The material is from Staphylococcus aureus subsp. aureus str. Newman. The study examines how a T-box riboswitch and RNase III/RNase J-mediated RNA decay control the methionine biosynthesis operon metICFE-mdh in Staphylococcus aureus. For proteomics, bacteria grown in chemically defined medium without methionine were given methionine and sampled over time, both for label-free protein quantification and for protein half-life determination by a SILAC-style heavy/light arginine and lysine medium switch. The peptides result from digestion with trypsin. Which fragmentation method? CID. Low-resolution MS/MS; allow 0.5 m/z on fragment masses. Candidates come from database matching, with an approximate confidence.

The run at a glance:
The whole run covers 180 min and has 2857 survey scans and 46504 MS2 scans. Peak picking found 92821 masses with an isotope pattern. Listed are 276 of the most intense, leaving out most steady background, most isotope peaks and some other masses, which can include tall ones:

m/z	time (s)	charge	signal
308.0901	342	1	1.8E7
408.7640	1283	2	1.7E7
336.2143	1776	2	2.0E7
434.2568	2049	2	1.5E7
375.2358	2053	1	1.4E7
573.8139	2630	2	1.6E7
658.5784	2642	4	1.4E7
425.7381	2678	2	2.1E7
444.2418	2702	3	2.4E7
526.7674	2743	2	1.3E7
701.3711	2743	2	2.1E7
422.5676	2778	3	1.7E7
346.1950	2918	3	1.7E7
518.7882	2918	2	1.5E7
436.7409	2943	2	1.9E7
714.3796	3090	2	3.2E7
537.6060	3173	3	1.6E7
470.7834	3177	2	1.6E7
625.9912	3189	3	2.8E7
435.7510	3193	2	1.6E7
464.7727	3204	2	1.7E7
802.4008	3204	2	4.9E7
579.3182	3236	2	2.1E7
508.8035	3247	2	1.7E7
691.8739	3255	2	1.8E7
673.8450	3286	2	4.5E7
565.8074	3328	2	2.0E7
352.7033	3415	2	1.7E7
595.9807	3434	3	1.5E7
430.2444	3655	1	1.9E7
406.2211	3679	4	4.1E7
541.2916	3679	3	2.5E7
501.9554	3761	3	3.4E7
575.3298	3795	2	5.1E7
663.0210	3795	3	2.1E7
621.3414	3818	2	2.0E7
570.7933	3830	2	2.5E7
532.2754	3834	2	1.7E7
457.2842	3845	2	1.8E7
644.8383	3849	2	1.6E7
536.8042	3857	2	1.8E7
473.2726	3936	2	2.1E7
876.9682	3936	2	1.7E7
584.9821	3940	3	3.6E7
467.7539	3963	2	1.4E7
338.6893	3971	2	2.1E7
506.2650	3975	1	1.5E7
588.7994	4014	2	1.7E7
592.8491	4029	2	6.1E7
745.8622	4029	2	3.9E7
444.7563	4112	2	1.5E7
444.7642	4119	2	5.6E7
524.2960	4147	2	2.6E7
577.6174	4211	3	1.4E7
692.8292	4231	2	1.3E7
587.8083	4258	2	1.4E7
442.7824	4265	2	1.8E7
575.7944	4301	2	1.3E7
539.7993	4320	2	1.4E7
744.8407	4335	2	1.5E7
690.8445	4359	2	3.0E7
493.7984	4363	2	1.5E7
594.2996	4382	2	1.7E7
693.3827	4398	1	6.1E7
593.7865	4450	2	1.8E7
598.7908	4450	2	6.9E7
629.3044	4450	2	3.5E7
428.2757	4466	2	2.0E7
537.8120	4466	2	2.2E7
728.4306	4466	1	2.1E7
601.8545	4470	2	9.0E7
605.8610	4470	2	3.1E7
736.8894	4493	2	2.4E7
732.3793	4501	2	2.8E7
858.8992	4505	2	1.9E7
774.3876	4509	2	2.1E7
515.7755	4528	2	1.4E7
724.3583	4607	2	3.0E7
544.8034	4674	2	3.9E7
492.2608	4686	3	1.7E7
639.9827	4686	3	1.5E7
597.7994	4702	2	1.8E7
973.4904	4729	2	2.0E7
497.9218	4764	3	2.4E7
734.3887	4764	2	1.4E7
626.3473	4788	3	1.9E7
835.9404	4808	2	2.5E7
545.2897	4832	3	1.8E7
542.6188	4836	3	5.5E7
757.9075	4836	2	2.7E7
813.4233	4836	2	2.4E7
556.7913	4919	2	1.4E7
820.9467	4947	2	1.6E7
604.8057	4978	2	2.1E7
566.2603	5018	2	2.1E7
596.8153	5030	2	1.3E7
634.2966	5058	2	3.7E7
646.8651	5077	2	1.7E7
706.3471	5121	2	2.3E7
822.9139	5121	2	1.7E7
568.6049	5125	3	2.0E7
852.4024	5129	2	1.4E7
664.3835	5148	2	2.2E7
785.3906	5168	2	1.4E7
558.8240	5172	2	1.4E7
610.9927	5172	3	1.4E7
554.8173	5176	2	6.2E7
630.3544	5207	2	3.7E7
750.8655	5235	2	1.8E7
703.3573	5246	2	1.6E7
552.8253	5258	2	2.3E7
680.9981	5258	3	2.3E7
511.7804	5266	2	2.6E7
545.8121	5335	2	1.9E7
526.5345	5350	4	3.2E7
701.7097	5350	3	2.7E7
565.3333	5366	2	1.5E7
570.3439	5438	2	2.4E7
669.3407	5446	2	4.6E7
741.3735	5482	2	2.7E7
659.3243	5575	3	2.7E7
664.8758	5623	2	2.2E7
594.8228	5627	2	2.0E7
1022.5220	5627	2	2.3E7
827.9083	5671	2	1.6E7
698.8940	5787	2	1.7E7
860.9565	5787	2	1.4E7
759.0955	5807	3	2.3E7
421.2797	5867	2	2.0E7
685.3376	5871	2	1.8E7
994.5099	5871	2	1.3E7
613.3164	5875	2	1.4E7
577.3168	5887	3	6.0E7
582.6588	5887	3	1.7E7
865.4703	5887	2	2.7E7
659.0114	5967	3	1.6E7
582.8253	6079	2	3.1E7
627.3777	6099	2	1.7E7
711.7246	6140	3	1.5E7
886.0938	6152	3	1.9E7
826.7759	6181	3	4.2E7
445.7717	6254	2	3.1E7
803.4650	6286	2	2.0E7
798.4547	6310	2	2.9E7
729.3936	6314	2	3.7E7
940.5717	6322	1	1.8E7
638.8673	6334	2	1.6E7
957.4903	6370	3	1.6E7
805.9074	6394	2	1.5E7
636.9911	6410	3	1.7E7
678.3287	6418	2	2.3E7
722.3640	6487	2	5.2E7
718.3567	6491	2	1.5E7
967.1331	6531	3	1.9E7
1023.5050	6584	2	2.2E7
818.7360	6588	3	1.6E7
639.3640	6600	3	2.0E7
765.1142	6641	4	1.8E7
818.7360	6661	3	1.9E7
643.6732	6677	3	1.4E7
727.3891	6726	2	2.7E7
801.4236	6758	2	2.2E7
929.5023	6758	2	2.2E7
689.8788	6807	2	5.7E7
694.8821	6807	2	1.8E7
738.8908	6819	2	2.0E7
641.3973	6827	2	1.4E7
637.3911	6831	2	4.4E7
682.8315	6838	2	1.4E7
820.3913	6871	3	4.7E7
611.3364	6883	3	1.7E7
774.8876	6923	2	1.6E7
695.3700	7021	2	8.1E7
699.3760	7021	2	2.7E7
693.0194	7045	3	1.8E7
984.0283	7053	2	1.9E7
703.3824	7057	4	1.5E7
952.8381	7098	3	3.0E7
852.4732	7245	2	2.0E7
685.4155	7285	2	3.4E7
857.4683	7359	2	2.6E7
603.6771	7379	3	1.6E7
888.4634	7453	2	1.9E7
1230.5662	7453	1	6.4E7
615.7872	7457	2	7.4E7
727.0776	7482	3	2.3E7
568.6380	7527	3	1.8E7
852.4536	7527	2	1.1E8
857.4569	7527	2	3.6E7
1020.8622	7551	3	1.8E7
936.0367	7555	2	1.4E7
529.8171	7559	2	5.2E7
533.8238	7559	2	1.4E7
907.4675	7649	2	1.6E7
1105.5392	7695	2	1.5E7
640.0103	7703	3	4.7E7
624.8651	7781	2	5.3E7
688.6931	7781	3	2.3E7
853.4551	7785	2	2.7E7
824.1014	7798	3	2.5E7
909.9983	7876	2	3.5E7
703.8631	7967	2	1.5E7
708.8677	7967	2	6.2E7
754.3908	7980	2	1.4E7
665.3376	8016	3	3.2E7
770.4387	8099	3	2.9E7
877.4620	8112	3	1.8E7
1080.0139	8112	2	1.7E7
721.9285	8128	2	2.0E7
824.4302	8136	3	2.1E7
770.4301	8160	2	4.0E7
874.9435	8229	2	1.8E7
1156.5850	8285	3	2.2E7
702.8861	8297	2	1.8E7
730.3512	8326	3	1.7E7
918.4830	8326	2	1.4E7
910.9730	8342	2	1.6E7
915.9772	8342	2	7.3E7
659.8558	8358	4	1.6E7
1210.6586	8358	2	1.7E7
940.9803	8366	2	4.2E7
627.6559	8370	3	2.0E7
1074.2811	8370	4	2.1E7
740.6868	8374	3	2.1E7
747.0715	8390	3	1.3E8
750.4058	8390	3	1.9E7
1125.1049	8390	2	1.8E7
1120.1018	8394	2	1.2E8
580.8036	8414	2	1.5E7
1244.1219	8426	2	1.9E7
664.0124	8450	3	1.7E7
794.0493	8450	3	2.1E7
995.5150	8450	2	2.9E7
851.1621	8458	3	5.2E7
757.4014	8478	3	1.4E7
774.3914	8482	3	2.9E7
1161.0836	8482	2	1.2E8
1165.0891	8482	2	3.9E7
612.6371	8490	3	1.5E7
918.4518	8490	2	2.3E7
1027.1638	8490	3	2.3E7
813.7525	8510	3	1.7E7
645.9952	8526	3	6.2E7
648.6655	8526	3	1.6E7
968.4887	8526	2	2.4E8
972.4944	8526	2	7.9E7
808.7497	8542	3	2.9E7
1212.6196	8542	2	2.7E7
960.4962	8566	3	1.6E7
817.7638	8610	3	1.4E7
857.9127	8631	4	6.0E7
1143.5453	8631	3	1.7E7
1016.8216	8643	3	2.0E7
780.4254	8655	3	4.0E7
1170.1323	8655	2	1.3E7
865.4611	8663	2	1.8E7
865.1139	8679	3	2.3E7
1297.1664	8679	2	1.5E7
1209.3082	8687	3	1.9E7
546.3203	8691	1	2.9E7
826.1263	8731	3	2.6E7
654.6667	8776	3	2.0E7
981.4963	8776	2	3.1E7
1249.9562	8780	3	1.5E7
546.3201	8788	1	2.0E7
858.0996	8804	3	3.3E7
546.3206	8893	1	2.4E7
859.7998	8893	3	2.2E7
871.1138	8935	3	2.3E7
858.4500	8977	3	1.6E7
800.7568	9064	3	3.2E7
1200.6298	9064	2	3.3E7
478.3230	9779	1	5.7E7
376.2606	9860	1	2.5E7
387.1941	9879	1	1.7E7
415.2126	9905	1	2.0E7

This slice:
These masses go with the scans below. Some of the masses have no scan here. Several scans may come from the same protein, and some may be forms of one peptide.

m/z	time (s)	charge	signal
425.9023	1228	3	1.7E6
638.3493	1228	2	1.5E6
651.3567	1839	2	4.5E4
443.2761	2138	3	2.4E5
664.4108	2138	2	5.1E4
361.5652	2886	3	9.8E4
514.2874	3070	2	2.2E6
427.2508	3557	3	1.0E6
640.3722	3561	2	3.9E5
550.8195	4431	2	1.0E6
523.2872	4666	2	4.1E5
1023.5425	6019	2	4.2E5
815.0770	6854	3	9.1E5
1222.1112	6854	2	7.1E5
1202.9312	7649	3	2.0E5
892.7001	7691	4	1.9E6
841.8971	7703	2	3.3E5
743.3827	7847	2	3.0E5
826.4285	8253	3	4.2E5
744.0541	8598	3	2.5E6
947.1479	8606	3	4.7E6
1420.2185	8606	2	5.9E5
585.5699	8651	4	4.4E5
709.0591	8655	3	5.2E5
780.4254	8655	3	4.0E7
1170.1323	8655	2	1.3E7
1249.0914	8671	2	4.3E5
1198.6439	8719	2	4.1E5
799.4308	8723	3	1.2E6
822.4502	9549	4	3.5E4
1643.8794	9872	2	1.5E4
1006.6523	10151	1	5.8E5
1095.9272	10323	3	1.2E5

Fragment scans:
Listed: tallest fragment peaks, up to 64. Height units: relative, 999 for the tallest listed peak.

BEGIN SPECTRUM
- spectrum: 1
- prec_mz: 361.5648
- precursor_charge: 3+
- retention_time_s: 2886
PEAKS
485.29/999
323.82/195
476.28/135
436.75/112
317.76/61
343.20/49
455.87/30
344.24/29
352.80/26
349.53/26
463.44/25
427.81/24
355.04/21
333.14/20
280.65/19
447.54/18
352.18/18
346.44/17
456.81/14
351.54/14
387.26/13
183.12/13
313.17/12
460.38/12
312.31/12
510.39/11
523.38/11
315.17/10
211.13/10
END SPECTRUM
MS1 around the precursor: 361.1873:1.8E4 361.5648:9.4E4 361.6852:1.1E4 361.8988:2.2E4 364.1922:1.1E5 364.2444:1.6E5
Peak identities: y8++ 436.75, y9++ +P 485.29, y8-H2O++ 427.81, y9-H2O++ 476.28, b9-H2O++ 455.87, y9+++ or b6++ 323.82
Best match: IPVIHSLPAK[+8.0142]
Probability: 0.90
Alternatives: n/a
Protein: Pyruvate oxidase (poxB, A0A0H3KIX5)

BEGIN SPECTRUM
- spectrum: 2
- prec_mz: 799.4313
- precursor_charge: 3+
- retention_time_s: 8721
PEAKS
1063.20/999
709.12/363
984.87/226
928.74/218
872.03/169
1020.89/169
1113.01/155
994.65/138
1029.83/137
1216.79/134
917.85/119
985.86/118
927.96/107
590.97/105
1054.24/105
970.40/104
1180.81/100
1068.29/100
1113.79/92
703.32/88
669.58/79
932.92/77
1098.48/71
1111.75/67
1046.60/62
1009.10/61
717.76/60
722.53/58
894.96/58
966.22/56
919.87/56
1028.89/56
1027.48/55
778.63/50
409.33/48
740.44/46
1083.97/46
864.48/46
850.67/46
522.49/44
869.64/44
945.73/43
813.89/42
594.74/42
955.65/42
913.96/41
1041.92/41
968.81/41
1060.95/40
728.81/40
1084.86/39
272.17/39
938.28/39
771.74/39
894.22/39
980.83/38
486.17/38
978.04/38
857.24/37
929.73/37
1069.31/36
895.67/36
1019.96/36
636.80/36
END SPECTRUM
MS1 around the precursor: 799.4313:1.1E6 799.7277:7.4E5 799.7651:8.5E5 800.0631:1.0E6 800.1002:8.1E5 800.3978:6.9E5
Peak identities: y3 +FSR 409.33, y4 +L 522.49, y5 +F 669.58, y6 +A 740.44, y7 +E 869.64, y8 +T 970.40, y10 +PL 1180.81, y10++ 590.97, y15++ 894.22, y18++ +PQI 1063.20, y18+++ 709.12, y19++ +V 1113.01, b2 +[+57.0215]-DV 272.17, b8 1046.60, b10 +GL 1216.79, b16++ 938.28, b17++ +L 994.65, b18++ +F 1068.29, b19++ +S 1111.75, y6-H2O 722.53, y18-H2O++ 1054.24
Best match: [+57.0215]-DVPQIIWHGLPLTEAFLFSR
Probability: 0.85
Alternatives: n/a
Protein: Pyruvate dehydrogenase E1 component subunit alpha (pdhA, P60089)

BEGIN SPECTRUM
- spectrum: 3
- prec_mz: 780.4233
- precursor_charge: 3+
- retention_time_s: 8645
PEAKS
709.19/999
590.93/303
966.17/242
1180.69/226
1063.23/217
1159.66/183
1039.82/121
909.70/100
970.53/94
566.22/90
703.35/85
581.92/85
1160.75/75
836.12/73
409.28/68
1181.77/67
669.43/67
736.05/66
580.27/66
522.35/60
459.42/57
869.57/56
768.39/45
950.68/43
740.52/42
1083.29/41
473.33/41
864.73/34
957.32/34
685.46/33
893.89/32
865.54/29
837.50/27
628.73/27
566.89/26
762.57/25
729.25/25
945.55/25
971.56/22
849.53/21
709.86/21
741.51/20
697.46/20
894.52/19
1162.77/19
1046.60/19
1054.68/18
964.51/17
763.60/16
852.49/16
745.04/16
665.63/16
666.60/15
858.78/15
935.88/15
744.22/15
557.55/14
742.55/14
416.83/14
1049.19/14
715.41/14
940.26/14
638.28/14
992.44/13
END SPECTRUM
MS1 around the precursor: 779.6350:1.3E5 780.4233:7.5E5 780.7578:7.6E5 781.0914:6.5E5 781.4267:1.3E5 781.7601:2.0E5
Relative to scan 2, this peptide measures about 57.02 Da lighter. Recurring here: that scan's y5, y6, y7, y8, y10, y10++, y18++ and y18+++. Moved by the same mass, divided by the ion's charge: that scan's b10 to 1159.66, b16++ to 909.70, b17++ to 966.17, b18++ to 1039.82, b19++ to 1083.29.
Peak identities: y3 +FSR 409.28, y4 +L 522.35, y5 +F 669.43, y6 +A 740.52, y7 +E 869.57, y8 +T 970.53, y10 +PL 1180.69, y10++ 590.93, y14++ 837.50, y16++ +II 950.68, y18++ +PQ 1063.23, y18+++ 709.19, b10 1159.66, b10++ 580.27, b12++ +PL 685.46, b15++ +TEA 836.12, b16++ +F 909.70, b17++ +L 966.17, b18++ +F 1039.82, b19++ +S 1083.29, y10-H2O++ 581.92, y6 M+1 741.51, b10 M+1 1160.75, y10 M+1 1181.77
Best match: DVPQIIWHGLPLTEAFLFSR
Probability: 0.99
Alternatives: n/a
Protein: Pyruvate dehydrogenase E1 component subunit alpha (pdhA, P60089)

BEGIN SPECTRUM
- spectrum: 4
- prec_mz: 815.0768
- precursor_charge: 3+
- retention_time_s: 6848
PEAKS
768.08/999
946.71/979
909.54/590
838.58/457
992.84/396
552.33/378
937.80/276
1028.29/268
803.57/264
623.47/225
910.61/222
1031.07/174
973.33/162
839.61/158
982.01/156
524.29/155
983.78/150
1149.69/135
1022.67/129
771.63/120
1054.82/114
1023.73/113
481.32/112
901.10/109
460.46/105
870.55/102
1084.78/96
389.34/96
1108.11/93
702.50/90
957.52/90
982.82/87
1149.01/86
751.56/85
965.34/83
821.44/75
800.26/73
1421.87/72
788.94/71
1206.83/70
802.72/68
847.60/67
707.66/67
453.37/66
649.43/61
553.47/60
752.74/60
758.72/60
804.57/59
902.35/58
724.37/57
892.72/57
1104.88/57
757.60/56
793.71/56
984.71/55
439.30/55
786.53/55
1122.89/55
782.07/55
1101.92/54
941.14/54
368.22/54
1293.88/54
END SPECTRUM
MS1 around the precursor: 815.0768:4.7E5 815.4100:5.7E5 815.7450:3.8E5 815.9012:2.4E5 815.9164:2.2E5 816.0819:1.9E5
Peak identities: y3 +LEK 389.34, y4 +A 460.46, y5 +Y 623.47, y6 +Q 751.56, y7 +S 838.58, y8 +A 909.54, y9 +L 1022.67, y18++ 946.71, y19++ +A 982.01, b4 481.32, b5 +A 552.33, b6 +P 649.43, b12 1206.83, b14 +SQ 1421.87, b15++ +L 768.08, b19++ 992.84, b20++ +A 1028.29, b21++ +L 1084.78, b22++ +E 1149.01, y18-H2O++ 937.80, y19-H2O++ 973.33, y20-H2O++ 1054.82, b14-H2O++ 702.50, b19-H2O++ 983.78, a4 453.37, b5 M+1 553.47, y7 M+1 839.61, y8 M+1 910.61
Best match: LGFYAPTAGQEASQLASQYALEK
Probability: 0.99
Alternatives: n/a
Protein: Pyruvate dehydrogenase E1 component subunit alpha (pdhA, P60089)

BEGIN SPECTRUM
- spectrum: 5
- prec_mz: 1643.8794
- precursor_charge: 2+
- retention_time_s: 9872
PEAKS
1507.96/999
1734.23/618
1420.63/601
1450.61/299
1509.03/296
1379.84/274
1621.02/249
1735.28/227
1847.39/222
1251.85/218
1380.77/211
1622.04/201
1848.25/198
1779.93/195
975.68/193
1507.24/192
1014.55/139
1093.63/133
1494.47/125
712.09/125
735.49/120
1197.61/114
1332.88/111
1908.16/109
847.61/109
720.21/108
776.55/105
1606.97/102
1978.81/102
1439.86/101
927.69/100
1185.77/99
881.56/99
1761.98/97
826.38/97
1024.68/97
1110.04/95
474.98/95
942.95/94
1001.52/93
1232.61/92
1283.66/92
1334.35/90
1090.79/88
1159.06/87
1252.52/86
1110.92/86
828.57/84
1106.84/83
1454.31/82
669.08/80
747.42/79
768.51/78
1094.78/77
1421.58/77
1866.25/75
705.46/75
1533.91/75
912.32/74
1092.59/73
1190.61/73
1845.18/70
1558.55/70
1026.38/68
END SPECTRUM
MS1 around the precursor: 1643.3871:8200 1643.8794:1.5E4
Peak identities: y7 705.46, y8 +A 776.55, y9 +A 847.61, y10 +Q 975.68, y12 +YI 1251.85, y13 +Q 1379.84, y15 +GA 1507.96, y16 +I 1621.02, y17 +I 1734.23, y28++ 1420.63, y29++ +F 1494.47, y30++ +Q 1558.55, b10 1014.55, b17 1779.93, b19 +GA 1908.16, b12-NH3 1197.61, b17-H2O 1761.98, a13 1283.66, y13 M+1 1380.77, y15 M+1 1509.03, y16 M+1 1622.04, y17 M+1 1735.28
Best match: GNQFPEGVNALSPQ[+0.9840]IIIGAQYIQAAGVAFALK
Probability: 0.55
Alternatives: GNQFPEGVN[+0.9840]ALSPQIIIGAQYIQAAGVAFALK, probability 0.25
These differ only in where the modification sits.
Protein: Pyruvate dehydrogenase E1 component subunit alpha (pdhA, P60089), if the peptide is right

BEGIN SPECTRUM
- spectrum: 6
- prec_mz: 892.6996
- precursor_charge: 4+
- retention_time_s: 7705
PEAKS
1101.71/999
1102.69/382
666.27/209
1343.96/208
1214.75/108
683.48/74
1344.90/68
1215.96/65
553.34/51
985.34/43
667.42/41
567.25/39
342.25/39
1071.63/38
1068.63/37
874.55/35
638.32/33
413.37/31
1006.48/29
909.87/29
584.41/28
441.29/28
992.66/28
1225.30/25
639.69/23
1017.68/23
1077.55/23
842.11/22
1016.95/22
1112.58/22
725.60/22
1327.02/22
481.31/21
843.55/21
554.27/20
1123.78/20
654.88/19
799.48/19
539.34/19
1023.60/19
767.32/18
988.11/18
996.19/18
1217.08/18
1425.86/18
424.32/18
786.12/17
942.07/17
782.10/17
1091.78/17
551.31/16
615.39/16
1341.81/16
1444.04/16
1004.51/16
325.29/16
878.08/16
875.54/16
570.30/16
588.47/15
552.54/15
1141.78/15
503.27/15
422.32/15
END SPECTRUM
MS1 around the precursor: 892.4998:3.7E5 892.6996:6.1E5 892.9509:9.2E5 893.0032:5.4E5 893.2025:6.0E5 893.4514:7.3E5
Peak identities: y17++ 1017.68, b4 481.31, b19++ 992.66
Best match: LGFYAPTAGQEASQLASQYALEK[+8.0142]EDYILPGYR[+10.0083]
Probability: 0.80
Alternatives: n/a
Protein: Pyruvate dehydrogenase E1 component subunit alpha (pdhA, P60089), if the peptide is right

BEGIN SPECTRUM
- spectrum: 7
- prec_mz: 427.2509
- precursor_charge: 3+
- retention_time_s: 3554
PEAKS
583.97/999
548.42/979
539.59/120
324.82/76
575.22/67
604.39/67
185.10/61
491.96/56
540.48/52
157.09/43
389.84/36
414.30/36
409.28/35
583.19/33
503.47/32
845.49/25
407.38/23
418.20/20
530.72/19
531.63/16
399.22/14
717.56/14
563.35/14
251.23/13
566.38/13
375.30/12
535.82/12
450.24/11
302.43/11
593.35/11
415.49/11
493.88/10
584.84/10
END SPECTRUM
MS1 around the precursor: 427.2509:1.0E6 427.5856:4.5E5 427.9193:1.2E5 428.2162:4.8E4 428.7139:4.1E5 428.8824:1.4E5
Peak identities: y4 503.47, y5 +T 604.39, y7 +QL 845.49, y8++ +H 491.96, y9++ +L 548.42, y10++ +A 583.97, b2 +IA 185.10, b5 +LHQ 563.35, y7-H2O++ 414.30, y9-H2O++ 539.59, a2 157.09, a4 407.38
Best match: IALHQLTENIK
Probability: 0.99
Alternatives: n/a
Protein: Pyruvate oxidase (poxB, A0A0H3KIX5)

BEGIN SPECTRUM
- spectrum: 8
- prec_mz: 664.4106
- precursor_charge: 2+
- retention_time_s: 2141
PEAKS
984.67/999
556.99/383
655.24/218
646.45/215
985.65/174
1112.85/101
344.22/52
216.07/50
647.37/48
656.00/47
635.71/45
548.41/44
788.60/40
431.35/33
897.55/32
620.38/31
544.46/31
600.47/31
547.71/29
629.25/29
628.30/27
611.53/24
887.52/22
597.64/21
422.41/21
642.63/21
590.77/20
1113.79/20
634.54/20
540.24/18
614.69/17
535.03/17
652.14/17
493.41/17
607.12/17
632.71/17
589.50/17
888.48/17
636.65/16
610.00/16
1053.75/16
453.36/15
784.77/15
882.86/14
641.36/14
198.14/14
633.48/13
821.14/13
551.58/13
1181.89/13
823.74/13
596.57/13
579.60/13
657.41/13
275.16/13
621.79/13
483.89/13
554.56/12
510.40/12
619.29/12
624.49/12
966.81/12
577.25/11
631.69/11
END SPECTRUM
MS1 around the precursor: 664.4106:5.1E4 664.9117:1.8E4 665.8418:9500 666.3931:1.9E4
Peak identities: y5 431.35, y6 +I 544.46, y8 +ML 788.60, y9 +V 887.52, y10 +P 984.67, y11 +K 1112.85, y11++ 556.99, b2 +SK 216.07, b3 +K 344.22, b8 897.55, p-H2O++ 655.24, y10 M+1 985.65, y11 M+1 1113.79
Best match: SKKPVMLIGVGAK
Probability: 0.99
Alternatives: n/a
Protein: Pyruvate oxidase (poxB, A0A0H3KIX5)

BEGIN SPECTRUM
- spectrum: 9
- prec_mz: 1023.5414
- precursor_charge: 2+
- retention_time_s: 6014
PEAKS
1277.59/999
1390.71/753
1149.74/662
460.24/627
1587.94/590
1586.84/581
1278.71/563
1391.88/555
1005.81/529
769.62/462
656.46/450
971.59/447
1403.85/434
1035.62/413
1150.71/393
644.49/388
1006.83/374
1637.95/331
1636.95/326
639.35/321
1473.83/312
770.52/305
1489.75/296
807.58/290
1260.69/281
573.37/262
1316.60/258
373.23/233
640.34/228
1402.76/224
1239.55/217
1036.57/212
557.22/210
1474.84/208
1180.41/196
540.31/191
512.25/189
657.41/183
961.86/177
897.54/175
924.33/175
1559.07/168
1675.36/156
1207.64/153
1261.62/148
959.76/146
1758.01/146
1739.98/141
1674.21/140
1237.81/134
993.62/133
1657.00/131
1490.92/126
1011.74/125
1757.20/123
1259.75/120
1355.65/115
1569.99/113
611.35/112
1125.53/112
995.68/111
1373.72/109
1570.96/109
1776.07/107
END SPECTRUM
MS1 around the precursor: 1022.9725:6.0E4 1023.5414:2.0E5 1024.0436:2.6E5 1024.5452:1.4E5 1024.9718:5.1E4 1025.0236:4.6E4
Peak identities: y3 +TPR 373.23, y4 +S 460.24, y5 +I 573.37, y6 +A 644.49, y7 +Y 807.58, y9 +NN 1035.62, y10 +N 1149.74, y11 +Q 1277.59, y11++ 639.35, y12 +I 1390.71, y13 +V 1489.75, y14 +F 1636.95, y17++ +PAI 959.76, b5 557.22, b6 +V 656.46, b7 +I 769.62, b8 +Q 897.54, b9 +N 1011.74, b10 +N 1125.53, b11 +N 1239.55, b12 +Y 1402.76, b13 +A 1473.83, b14 +I 1586.84, y11-H2O 1259.75, y11-NH3 1260.69, y12-NH3 1373.72, b9-H2O 993.62, b14-NH3 1569.99, b15-NH3 1657.00, b16-NH3 1758.01, b6 M+1 657.41, y9 M+1 1036.57, y10 M+1 1150.71, y11-NH3 M+1 1261.62, y11 M+1 1278.71, y12 M+1 1391.88, b13 M+1 1474.84, y13 M+1 1490.92, b14-NH3 M+1 1570.96, b14 M+1 1587.94, y14 M+1 1637.95
Best match: [+57.0215]-APAIFVIQNNNYAISTPR
Probability: 0.80
Alternatives: n/a
Protein: Pyruvate dehydrogenase E1 component subunit alpha (pdhA, P60089), if the peptide is right

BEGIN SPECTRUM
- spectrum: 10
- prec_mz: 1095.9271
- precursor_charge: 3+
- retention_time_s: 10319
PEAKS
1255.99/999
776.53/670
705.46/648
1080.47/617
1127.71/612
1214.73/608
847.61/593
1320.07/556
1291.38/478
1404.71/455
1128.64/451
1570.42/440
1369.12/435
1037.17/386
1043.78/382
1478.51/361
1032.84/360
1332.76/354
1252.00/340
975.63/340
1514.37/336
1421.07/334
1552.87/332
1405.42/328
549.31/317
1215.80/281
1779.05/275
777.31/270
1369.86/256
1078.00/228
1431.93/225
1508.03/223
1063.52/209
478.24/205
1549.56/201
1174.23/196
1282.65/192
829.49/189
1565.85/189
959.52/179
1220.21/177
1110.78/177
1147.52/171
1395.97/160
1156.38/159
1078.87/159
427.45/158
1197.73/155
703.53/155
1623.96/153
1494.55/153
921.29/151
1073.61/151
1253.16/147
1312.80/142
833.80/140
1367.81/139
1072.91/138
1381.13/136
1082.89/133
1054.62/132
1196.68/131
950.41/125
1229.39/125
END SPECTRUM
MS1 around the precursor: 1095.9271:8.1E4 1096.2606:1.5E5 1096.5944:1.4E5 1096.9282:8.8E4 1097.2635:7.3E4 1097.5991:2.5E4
Peak identities: y4 478.24, y5 +A 549.31, y7 +GV 705.46, y8 +A 776.53, y9 +A 847.61, y10 +Q 975.63, y12 +YI 1252.00, y15 +GAQ 1508.03, y21++ 1080.47, y24++ +NAL 1229.39, b8 829.49, b11 +NAL 1127.71, b12 +S 1214.73, b15 +PQI 1552.87, b16++ +I 833.80, b17 +I 1779.05, b22++ 1156.38, b24++ +QA 1255.99, b25++ +A 1291.38, b26++ +G 1320.07, b27++ +V 1369.12, b28++ +A 1404.71, b29++ +F 1478.51, b31++ +AL 1570.42, b12-H2O 1196.68, b12-NH3 1197.73, b28-H2O++ 1395.97, b23++ or y24-H2O++ 1220.21, b11 M+1 1128.64, b12 M+1 1215.80, y12 M+1 1253.16
Best match: GNQFPEGVNALSPQIIIGAQYIQAAGVAFALK
Probability: 0.90
Alternatives: n/a
Protein: Pyruvate dehydrogenase E1 component subunit alpha (pdhA, P60089)

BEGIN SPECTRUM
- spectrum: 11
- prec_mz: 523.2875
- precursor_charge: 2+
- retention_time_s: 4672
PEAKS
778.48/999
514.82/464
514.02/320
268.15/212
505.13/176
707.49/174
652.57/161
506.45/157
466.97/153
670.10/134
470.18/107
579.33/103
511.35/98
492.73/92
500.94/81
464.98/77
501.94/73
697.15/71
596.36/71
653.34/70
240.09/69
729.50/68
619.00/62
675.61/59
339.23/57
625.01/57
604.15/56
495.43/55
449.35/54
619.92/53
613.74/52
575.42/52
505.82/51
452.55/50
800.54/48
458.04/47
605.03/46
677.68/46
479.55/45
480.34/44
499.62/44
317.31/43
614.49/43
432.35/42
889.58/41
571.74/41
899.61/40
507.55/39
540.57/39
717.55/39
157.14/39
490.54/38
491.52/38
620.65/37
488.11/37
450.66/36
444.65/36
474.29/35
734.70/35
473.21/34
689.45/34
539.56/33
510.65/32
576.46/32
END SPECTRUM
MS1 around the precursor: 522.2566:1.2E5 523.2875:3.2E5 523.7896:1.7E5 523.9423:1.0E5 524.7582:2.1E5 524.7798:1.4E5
Peak identities: y3 +AVK 317.31, y4 +D 432.35, y5 +F 579.33, y6 +Q 707.49, y7 +A 778.48, b2 +[+26.0157]-LQ 268.15, b3 +A 339.23, b5 +QF 614.49, b6 +D 729.50, b7 +A 800.54, b8 +V 899.61, y6-H2O 689.45, b4-H2O 449.35, b5-H2O 596.36, p-H2O++ 514.02
Best match: [+26.0157]-LQAQFDAVK
Probability: 0.90
Alternatives: n/a
Protein: Pyruvate dehydrogenase E1 component subunit alpha (pdhA, P60089)

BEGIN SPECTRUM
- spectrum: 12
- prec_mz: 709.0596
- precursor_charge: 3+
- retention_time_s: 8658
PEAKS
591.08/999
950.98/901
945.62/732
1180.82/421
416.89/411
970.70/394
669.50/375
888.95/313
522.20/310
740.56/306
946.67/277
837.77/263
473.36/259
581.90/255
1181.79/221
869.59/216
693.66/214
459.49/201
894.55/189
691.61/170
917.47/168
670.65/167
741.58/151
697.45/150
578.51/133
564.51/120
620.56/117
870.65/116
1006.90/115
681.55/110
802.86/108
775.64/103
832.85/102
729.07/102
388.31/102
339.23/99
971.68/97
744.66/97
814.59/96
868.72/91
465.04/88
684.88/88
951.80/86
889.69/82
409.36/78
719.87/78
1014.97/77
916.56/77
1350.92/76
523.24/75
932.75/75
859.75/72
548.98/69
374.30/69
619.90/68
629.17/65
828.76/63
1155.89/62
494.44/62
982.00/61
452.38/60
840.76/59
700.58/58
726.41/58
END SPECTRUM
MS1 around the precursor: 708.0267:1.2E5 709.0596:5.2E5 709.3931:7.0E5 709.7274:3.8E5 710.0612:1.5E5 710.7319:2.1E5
Compared with scan 3, this peptide measures about 214.09 Da lighter. The two peak together, so the shorter may have broken off the longer in the ion source. Shared peaks include that scan's y5, y6, y7, y8, y10, y10++, y14++ and y16++. Moved by the same mass, divided by the ion's charge: scan 3's b10 to 945.62 (b8 here), b10++ to 473.36 (b8++ here), b12++ to 578.51 (b10++ here), b15++ to 729.07 (b13++ here), b16++ to 802.86 (b14++ here).
Peak identities: y3 +FSR 409.36, y5 +FL 669.50, y6 +A 740.56, y7 +E 869.59, y8 +T 970.70, y10 +PL 1180.82, y10++ 591.08, y12 +GL 1350.92, y13++ +H 744.66, y14++ +W 837.77, y16++ +II 950.98, y17++ +Q 1014.97, b3 +PQI 339.23, b4 +I 452.38, b6 +WH 775.64, b6++ 388.31, b7++ +G 416.89, b8 +L 945.62, b8++ 473.36, b9++ +P 522.20, b10 +L 1155.89, b10++ 578.51, b11++ +T 629.17, b12++ +E 693.66, b13++ +A 729.07, b14++ +F 802.86, b16++ +LF 932.75, y10-H2O++ 581.90, y14-H2O++ 828.76, b7-H2O 814.59, b11-H2O++ 619.90, y5 M+1 670.65, y6 M+1 741.58, y7 M+1 870.65, b8 M+1 946.67, y8 M+1 971.68, y10 M+1 1181.79
Best match: PQIIWHGLPLTEAFLFSR
Probability: 0.99
Alternatives: n/a
Protein: Pyruvate dehydrogenase E1 component subunit alpha (pdhA, P60089)

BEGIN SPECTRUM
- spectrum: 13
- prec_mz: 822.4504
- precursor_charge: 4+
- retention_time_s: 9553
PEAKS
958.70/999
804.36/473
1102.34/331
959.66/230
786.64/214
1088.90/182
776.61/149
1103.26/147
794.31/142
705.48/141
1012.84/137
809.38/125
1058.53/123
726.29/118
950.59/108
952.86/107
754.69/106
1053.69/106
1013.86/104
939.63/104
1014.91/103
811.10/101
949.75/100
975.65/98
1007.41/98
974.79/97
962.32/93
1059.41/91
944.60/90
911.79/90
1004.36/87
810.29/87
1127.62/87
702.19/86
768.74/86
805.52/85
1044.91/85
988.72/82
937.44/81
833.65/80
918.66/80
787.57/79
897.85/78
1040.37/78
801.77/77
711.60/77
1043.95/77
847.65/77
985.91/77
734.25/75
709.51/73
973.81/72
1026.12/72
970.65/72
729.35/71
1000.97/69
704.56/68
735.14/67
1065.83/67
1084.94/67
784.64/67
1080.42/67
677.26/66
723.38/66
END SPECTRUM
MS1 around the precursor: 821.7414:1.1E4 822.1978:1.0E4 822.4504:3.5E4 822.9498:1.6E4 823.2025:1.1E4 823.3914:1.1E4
Peak identities: y7 705.48, y8 +A 776.61, y9 +A 847.65, y10 +Q 975.65, y11 +I 1088.90, y16++ 811.10, y21++ 1080.42, b11 1127.62, y10-NH3 958.70, y10-NH3 M+1 959.66
Best match: GNQFPEGVNALSPQIIIGAQYIQAAGVAFALK at M+1
Probability: 0.55
Alternatives: n/a
Protein: Pyruvate dehydrogenase E1 component subunit alpha (pdhA, P60089), if the peptide is right

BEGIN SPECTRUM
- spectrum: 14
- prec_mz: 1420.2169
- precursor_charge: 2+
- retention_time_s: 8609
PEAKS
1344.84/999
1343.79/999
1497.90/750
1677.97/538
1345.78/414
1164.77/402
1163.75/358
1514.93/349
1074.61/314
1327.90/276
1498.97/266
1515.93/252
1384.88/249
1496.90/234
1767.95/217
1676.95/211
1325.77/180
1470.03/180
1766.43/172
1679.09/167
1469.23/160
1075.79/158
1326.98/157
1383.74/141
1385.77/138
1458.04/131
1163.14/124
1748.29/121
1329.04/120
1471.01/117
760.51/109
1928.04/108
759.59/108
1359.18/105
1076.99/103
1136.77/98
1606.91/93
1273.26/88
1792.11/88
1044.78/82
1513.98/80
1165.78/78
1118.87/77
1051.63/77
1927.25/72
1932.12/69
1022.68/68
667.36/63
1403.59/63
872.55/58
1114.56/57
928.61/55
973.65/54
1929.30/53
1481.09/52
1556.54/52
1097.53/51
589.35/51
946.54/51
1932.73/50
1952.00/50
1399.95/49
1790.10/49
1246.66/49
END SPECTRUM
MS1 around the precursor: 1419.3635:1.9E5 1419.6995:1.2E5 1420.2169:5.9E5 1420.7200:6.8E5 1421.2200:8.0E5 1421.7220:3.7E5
Peak identities: y5 589.35, y7 +AV 759.59, y10 +SID 1074.61, y12 +GD 1246.66, y13 +P 1343.79, y15 +GI 1513.98, y16 +Y 1676.95, y17 +L 1790.10, y18 +H 1927.25, y25++ 1384.88, b10 1163.75, b12 +YG 1383.74, b13 +I 1496.90, y13-H2O 1325.77, b6-H2O 667.36, a9 1022.68, y10 M+1 1075.79, y13 M+1 1344.84
Best match: ALQAWDIDHLYGIPGDSIDAVVDSLR
Probability: 0.99
Alternatives: n/a
Protein: Pyruvate oxidase (poxB, A0A0H3KIX5)

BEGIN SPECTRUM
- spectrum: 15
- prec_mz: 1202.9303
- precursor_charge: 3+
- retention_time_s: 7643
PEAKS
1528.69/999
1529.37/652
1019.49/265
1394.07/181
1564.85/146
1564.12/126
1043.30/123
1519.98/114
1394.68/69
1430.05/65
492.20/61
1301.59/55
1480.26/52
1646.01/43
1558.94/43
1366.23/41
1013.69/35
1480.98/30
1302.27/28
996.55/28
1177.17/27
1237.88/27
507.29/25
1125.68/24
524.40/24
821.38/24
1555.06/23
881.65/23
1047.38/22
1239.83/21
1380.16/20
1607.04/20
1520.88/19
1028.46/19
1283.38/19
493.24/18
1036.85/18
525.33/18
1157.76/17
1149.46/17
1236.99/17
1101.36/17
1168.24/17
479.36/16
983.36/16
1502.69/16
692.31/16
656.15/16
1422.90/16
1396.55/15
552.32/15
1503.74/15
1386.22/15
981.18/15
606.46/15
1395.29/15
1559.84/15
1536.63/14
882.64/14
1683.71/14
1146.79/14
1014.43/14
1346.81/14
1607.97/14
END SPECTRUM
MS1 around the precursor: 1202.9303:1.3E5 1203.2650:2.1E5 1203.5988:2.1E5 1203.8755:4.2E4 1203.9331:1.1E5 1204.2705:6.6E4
Peak identities: y4 492.20, y7 +YIL 881.65, y8 +D 996.55, y9 +E 1125.68, y22++ 1301.59, y24++ +GQ 1394.07, y27++ +PTA 1528.69, y28++ +A 1564.12, y28+++ 1043.30, b8 821.38, a5 524.40, y4 M+1 493.24, y7 M+1 882.64
Best match: LGFYAPTAGQEASQLASQYALEK[+57.0215]EDYILPGYR
Probability: 0.25
Alternatives: LGFYAPTAGQEASQLASQYALE[+57.0215]KEDYILPGYR, probability 0.05
These differ only in where the modification sits.
Protein: Pyruvate dehydrogenase E1 component subunit alpha (pdhA, P60089), if the peptide is right

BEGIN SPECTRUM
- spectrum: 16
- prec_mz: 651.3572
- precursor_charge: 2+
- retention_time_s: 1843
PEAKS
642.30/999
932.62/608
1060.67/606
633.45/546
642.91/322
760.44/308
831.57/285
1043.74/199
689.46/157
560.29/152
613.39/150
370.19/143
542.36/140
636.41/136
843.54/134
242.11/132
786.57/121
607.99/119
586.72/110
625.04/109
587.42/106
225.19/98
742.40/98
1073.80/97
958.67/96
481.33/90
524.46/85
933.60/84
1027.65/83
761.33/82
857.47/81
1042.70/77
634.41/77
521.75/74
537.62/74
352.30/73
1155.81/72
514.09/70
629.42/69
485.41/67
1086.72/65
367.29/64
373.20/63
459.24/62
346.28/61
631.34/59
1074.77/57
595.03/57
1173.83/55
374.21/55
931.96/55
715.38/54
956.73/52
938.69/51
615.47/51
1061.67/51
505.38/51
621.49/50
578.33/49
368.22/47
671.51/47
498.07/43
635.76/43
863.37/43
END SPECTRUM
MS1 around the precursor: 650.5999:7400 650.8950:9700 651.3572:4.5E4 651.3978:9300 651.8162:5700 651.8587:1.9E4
Peak identities: y3 +AQK 346.28, y4 +L 459.24, y5 +T 560.29, y6 +E 689.46, y7 +A 760.44, y8 +A 831.57, y9 +T 932.62, y10 +Q 1060.67, y11++ +K 595.03, b2 +[+26.0157]-SK 242.11, b3 +Q 370.19, b5 +TA 542.36, b6 +A 613.39, b7 +E 742.40, b8 +T 843.54, b9 +L 956.73, b10 +A 1027.65, b11 +Q 1155.81, y6-H2O 671.51, y10-H2O 1042.70, b2-NH3 225.19, b3-H2O 352.30, b5-H2O 524.46, b9-H2O 938.69, p-H2O++ 642.30, y7 M+1 761.33, y9 M+1 933.60, y10 M+1 1061.67
Best match: [+26.0157]-SKQTAAETLAQK
Probability: 0.65
Alternatives: n/a
Protein: Pyruvate dehydrogenase E1 component subunit alpha (pdhA, P60089), if the peptide is right

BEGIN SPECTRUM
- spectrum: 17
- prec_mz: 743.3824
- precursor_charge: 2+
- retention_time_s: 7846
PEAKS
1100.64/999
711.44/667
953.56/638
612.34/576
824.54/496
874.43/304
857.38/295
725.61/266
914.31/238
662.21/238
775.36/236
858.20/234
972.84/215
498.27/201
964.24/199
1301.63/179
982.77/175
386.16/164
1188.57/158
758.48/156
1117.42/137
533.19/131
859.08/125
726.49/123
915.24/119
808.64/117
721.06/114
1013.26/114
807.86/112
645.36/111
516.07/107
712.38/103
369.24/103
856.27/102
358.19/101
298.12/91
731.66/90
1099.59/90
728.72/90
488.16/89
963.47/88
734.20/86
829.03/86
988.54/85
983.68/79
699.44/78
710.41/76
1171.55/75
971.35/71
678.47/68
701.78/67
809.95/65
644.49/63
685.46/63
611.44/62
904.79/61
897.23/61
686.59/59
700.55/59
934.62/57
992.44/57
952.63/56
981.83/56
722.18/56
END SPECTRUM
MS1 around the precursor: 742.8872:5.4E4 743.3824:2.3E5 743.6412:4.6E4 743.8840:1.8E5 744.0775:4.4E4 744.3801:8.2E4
Peak identities: y2 +IR[+10.0083] 298.12, y3 +A 369.24, y4 +E 498.27, y5 +N 612.34, y6 +V 711.44, y7 +I 824.54, y8 +E 953.56, y9 +F 1100.64, b4 386.16, b5 +F 533.19, b6 +E 662.21, b7 +I 775.36, b8 +V 874.43, b9 +N 988.54, b10 +E 1117.42, b11 +A 1188.57, b12 +I 1301.63, b8-NH3 857.38, b9-NH3 971.35, b10-H2O 1099.59, b11-NH3 1171.55, a4 358.19, p-H2O++ 734.20, y6 M+1 712.38
Best match: GDNVFEIVNEAIR[+10.0083]
Probability: 0.99
Alternatives: n/a
Protein: Pyruvate oxidase (poxB, A0A0H3KIX5)

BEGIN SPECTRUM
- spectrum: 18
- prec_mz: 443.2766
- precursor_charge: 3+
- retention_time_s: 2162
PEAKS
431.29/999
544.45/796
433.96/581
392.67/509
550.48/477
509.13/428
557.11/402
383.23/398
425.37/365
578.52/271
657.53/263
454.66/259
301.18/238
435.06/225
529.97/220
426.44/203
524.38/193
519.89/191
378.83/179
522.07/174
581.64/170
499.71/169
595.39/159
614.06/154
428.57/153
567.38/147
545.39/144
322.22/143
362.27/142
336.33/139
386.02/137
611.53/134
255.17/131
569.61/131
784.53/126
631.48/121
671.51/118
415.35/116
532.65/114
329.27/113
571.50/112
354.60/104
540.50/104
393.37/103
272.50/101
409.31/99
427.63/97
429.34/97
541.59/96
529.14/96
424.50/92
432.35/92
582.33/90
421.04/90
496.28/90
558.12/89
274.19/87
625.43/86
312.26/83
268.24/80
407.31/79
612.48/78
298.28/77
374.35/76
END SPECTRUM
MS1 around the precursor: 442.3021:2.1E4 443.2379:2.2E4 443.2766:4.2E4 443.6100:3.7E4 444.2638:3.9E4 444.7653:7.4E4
The same neutral mass as scan 8, in a different charge state and at about the same time. Recurring here: that scan's y5, y6 and y11++.
Peak identities: y4 374.35, y5 +G 431.29, y6 +I 544.45, y7 +L 657.53, y7++ 329.27, y11++ 557.11, b5 540.50, b6 +M 671.51, b6++ 336.33, b7 +L 784.53, b7++ 392.67, y5 M+1 432.35, y6 M+1 545.39
Best match: SKKPVMLIGVGAK
Probability: 0.99
Alternatives: n/a
Protein: Pyruvate oxidase (poxB, A0A0H3KIX5)

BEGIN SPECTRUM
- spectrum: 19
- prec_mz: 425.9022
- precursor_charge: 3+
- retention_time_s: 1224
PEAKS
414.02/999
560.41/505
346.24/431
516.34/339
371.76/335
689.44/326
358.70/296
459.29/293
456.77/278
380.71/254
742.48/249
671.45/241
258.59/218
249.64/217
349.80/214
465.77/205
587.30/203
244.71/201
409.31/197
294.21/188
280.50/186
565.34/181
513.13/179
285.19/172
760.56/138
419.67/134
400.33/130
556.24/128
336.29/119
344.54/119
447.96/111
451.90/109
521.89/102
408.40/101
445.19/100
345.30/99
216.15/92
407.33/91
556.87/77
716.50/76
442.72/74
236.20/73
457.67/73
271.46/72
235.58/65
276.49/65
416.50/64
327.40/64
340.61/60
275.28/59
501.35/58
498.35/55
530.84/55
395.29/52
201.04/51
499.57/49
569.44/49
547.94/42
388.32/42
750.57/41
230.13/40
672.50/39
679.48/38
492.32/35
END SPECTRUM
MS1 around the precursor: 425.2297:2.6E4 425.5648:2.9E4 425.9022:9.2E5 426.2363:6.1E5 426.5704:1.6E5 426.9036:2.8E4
Peak identities: y2 +QK 275.28, y3 +A 346.24, y4 +L 459.29, y5 +T 560.41, y6 +E 689.44, y7 +A 760.56, y7++ 380.71, y8++ +A 416.50, y10++ +QT 530.84, b2 +SK 216.15, b4 +QT 445.19, b5 +A 516.34, b6 +A 587.30, b6++ 294.21, b7 +E 716.50, b7++ 358.70, b8++ +T 409.31, b9++ +L 465.77, b10++ +A 501.35, b11++ +Q 565.34, y6-H2O 671.45, y7-H2O 742.48, y7-H2O++ 371.76, b5-H2O 498.35, b6-H2O++ 285.19, b7-H2O++ 349.80, b8-H2O++ 400.33, b9-H2O++ 456.77, y6-H2O M+1 672.50
Best match: SKQTAAETLAQK
Probability: 0.99
Alternatives: n/a
Protein: Pyruvate dehydrogenase E1 component subunit alpha (pdhA, P60089)

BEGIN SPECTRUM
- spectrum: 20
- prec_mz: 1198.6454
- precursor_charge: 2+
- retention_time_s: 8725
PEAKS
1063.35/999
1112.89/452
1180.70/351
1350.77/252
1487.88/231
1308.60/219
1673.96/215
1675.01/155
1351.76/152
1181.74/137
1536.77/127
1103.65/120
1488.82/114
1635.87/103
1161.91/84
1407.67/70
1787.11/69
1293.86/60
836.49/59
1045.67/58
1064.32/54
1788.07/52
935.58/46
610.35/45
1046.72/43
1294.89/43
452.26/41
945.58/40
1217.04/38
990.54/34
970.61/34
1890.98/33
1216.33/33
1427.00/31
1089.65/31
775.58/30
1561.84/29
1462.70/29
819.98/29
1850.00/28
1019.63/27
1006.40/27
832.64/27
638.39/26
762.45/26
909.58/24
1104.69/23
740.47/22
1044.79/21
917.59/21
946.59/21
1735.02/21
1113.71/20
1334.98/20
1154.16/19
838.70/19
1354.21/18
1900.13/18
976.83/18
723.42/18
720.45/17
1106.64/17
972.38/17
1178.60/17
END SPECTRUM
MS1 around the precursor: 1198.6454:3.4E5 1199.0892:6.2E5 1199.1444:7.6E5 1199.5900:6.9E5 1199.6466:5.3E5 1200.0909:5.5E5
The same neutral mass as scan 2, in a different charge state and at about the same time. The peaks in common include scan 2's y6, y8, y10, y18++ and y19++.
Peak identities: y6 740.47, y8 +TE 970.61, y10 +PL 1180.70, y11 +L 1293.86, y12 +G 1350.77, y13 +H 1487.88, y14 +W 1673.96, y15 +I 1787.11, y16 +I 1900.13, y18++ +PQ 1063.35, y19++ +V 1112.89, b5 610.35, b7 +IW 909.58, b9 +HG 1103.65, b12 +LPL 1427.00, y11-H2O++ 638.39, b9 M+1 1104.69, y10 M+1 1181.74, y11 M+1 1294.89, y12 M+1 1351.76, y13 M+1 1488.82, y14 M+1 1675.01, y15 M+1 1788.07
Best match: [+57.0215]-DVPQIIWHGLPLTEAFLFSR
Probability: 0.85
Alternatives: n/a
Protein: Pyruvate dehydrogenase E1 component subunit alpha (pdhA, P60089)

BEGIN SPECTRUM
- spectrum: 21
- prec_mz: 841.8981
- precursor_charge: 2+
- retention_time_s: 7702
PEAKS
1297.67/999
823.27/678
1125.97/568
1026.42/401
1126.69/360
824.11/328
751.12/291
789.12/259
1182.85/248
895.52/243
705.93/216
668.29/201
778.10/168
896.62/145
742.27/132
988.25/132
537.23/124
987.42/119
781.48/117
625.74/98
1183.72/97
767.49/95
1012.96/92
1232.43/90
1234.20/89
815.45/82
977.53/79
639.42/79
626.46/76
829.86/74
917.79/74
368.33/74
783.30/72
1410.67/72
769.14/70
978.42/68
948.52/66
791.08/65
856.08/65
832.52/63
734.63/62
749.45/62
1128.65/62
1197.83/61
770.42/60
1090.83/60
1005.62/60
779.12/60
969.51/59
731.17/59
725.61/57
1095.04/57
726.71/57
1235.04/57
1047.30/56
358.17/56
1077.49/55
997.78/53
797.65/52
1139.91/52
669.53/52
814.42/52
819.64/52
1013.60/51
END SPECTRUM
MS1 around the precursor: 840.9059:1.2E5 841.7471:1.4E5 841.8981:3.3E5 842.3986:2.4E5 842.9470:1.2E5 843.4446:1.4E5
Peak identities: y4 537.23, y5 +M 668.29, y6 +L 781.48, y7 +N 895.52, y8 +M 1026.42, y9 +V 1125.97, y10 +G 1182.85, y11 +N[+0.9840] 1297.67, y12 +I 1410.67, y12++ 705.93, y13++ +S 749.45, y14++ +G 778.10, b5-H2O 368.33, b8-H2O 639.42, b9-H2O 770.42, b12-H2O 1128.65, a5 358.17, y7 M+1 896.62, y10 M+1 1183.72
Best match: AGGSIN[+0.9840]GVMNLMNEFK
Probability: 0.95
Alternatives: n/a
Protein: Pur operon repressor (purR, A0A0H3KB19)

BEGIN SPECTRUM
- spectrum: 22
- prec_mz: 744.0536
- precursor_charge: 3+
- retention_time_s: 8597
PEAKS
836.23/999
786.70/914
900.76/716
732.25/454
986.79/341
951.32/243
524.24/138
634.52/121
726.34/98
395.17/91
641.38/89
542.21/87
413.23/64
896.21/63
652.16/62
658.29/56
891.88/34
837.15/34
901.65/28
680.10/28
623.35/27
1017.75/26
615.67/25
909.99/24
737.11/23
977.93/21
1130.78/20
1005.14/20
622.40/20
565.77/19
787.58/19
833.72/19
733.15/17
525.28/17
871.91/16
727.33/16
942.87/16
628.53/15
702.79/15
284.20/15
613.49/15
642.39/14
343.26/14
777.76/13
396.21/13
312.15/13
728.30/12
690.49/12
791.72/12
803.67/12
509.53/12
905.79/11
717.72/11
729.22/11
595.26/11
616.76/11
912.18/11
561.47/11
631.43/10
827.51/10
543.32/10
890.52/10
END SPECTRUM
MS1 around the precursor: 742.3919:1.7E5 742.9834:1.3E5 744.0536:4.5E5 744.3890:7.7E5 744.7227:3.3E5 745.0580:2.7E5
Peak identities: y8 1017.75, y9 +I 1130.78, y10++ +V 615.67, y11++ +E 680.10, y12++ +N 737.11, y13++ +V 786.70, y14++ +V 836.23, y15++ +E 900.76, y16++ +T 951.32, y16+++ 634.52, y17++ +A 986.79, b4-H2O 413.23, b6-H2O 641.38, b6-H2O M+1 642.39
Best match: EEATEVVNEVITLLEEKER
Probability: 0.99
Alternatives: n/a
Protein: Pur operon repressor (purR, A0A0H3KB19)

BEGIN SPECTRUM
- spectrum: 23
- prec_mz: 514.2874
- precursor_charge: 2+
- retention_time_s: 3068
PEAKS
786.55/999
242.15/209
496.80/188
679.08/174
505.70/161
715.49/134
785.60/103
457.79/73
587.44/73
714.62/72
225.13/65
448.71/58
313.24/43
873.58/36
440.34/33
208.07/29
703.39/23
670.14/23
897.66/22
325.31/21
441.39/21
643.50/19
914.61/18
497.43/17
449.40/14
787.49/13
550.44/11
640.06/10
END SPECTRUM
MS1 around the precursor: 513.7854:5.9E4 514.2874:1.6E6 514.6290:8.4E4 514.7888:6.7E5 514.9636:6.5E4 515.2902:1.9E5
Peak identities: y3 +AVK[+8.0142] 325.31, y4 +D 440.34, y5 +F 587.44, y6 +Q 715.49, y7 +A 786.55, y8 +Q 914.61, y8++ 457.79, b2 +LQ 242.15, b3 +A 313.24, b4 +Q 441.39, b6 +FD 703.39, b8 +AV 873.58, y8-NH3 897.66, b2-NH3 225.13, p-H2O++ 505.70, y7 M+1 787.49
Best match: LQAQFDAVK[+8.0142]
Probability: 0.99
Alternatives: n/a
Protein: Pyruvate dehydrogenase E1 component subunit alpha (pdhA, P60089)

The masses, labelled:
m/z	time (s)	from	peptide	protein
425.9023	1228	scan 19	SKQTAAETLAQK	pdhA
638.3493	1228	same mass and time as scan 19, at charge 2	SKQTAAETLAQK	pdhA
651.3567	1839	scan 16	[+26.0157]-SKQTAAETLAQK (uncertain)	pdhA, if the peptide is right
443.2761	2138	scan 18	SKKPVMLIGVGAK	poxB
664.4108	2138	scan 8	SKKPVMLIGVGAK	poxB
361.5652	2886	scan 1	IPVIHSLPAK[+8.0142]	poxB
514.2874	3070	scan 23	LQAQFDAVK[+8.0142]	pdhA
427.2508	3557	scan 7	IALHQLTENIK	poxB
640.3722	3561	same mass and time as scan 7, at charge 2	IALHQLTENIK	poxB
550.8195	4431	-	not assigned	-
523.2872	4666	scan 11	[+26.0157]-LQAQFDAVK	pdhA
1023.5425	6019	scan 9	[+57.0215]-APAIFVIQNNNYAISTPR (uncertain)	pdhA, if the peptide is right
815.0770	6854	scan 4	LGFYAPTAGQEASQLASQYALEK	pdhA
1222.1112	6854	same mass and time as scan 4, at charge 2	LGFYAPTAGQEASQLASQYALEK	pdhA
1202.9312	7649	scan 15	LGFYAPTAGQEASQLASQYALEK[+57.0215]EDYILPGYR (only a guess)	pdhA, if the peptide is right
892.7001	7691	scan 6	LGFYAPTAGQEASQLASQYALEK[+8.0142]EDYILPGYR[+10.0083] (uncertain)	pdhA, if the peptide is right
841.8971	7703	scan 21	AGGSIN[+0.9840]GVMNLMNEFK	purR
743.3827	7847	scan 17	GDNVFEIVNEAIR[+10.0083]	poxB
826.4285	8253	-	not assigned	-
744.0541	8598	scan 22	EEATEVVNEVITLLEEKER	purR
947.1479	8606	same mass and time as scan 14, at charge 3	ALQAWDIDHLYGIPGDSIDAVVDSLR	poxB
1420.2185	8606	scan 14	ALQAWDIDHLYGIPGDSIDAVVDSLR	poxB
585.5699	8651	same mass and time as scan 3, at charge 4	DVPQIIWHGLPLTEAFLFSR	pdhA
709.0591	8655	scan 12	PQIIWHGLPLTEAFLFSR	pdhA
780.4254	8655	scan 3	DVPQIIWHGLPLTEAFLFSR	pdhA
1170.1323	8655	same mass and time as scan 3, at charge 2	DVPQIIWHGLPLTEAFLFSR	pdhA
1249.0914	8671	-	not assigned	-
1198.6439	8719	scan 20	[+57.0215]-DVPQIIWHGLPLTEAFLFSR	pdhA
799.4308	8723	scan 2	[+57.0215]-DVPQIIWHGLPLTEAFLFSR	pdhA
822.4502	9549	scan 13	GNQFPEGVNALSPQIIIGAQYIQAAGVAFALK at M+1 (uncertain)	pdhA, if the peptide is right
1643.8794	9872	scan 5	GNQFPEGVNALSPQ[+0.9840]IIIGAQYIQAAGVAFALK (uncertain)	pdhA, if the peptide is right
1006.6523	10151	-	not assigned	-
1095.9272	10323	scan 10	GNQFPEGVNALSPQIIIGAQYIQAAGVAFALK	pdhA

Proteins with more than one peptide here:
- Scans 1, 7, 8, 14, 17 and 18: 5 peptides of Pyruvate oxidase (poxB, A0A0H3KIX5). These scans cover residues 13-38, 136-148, 203-215, 230-239 and 317-327 of its 579 residues.
- Scans 2, 3, 4, 10, 11, 12, 19, 20 and 23: 6 peptides of Pyruvate dehydrogenase E1 component subunit alpha (pdhA, P60089). These scans cover residues 5-13, 74-96, 106-125, 130-161 and 213-224 of its 370 residues. Scans 5, 6, 9, 13, 15 and 16 may belong here too.
- Scans 21 and 22: 2 peptides of Pur operon repressor (purR, A0A0H3KB19). These scans cover residues 78-96 and 208-223 of its 274 residues.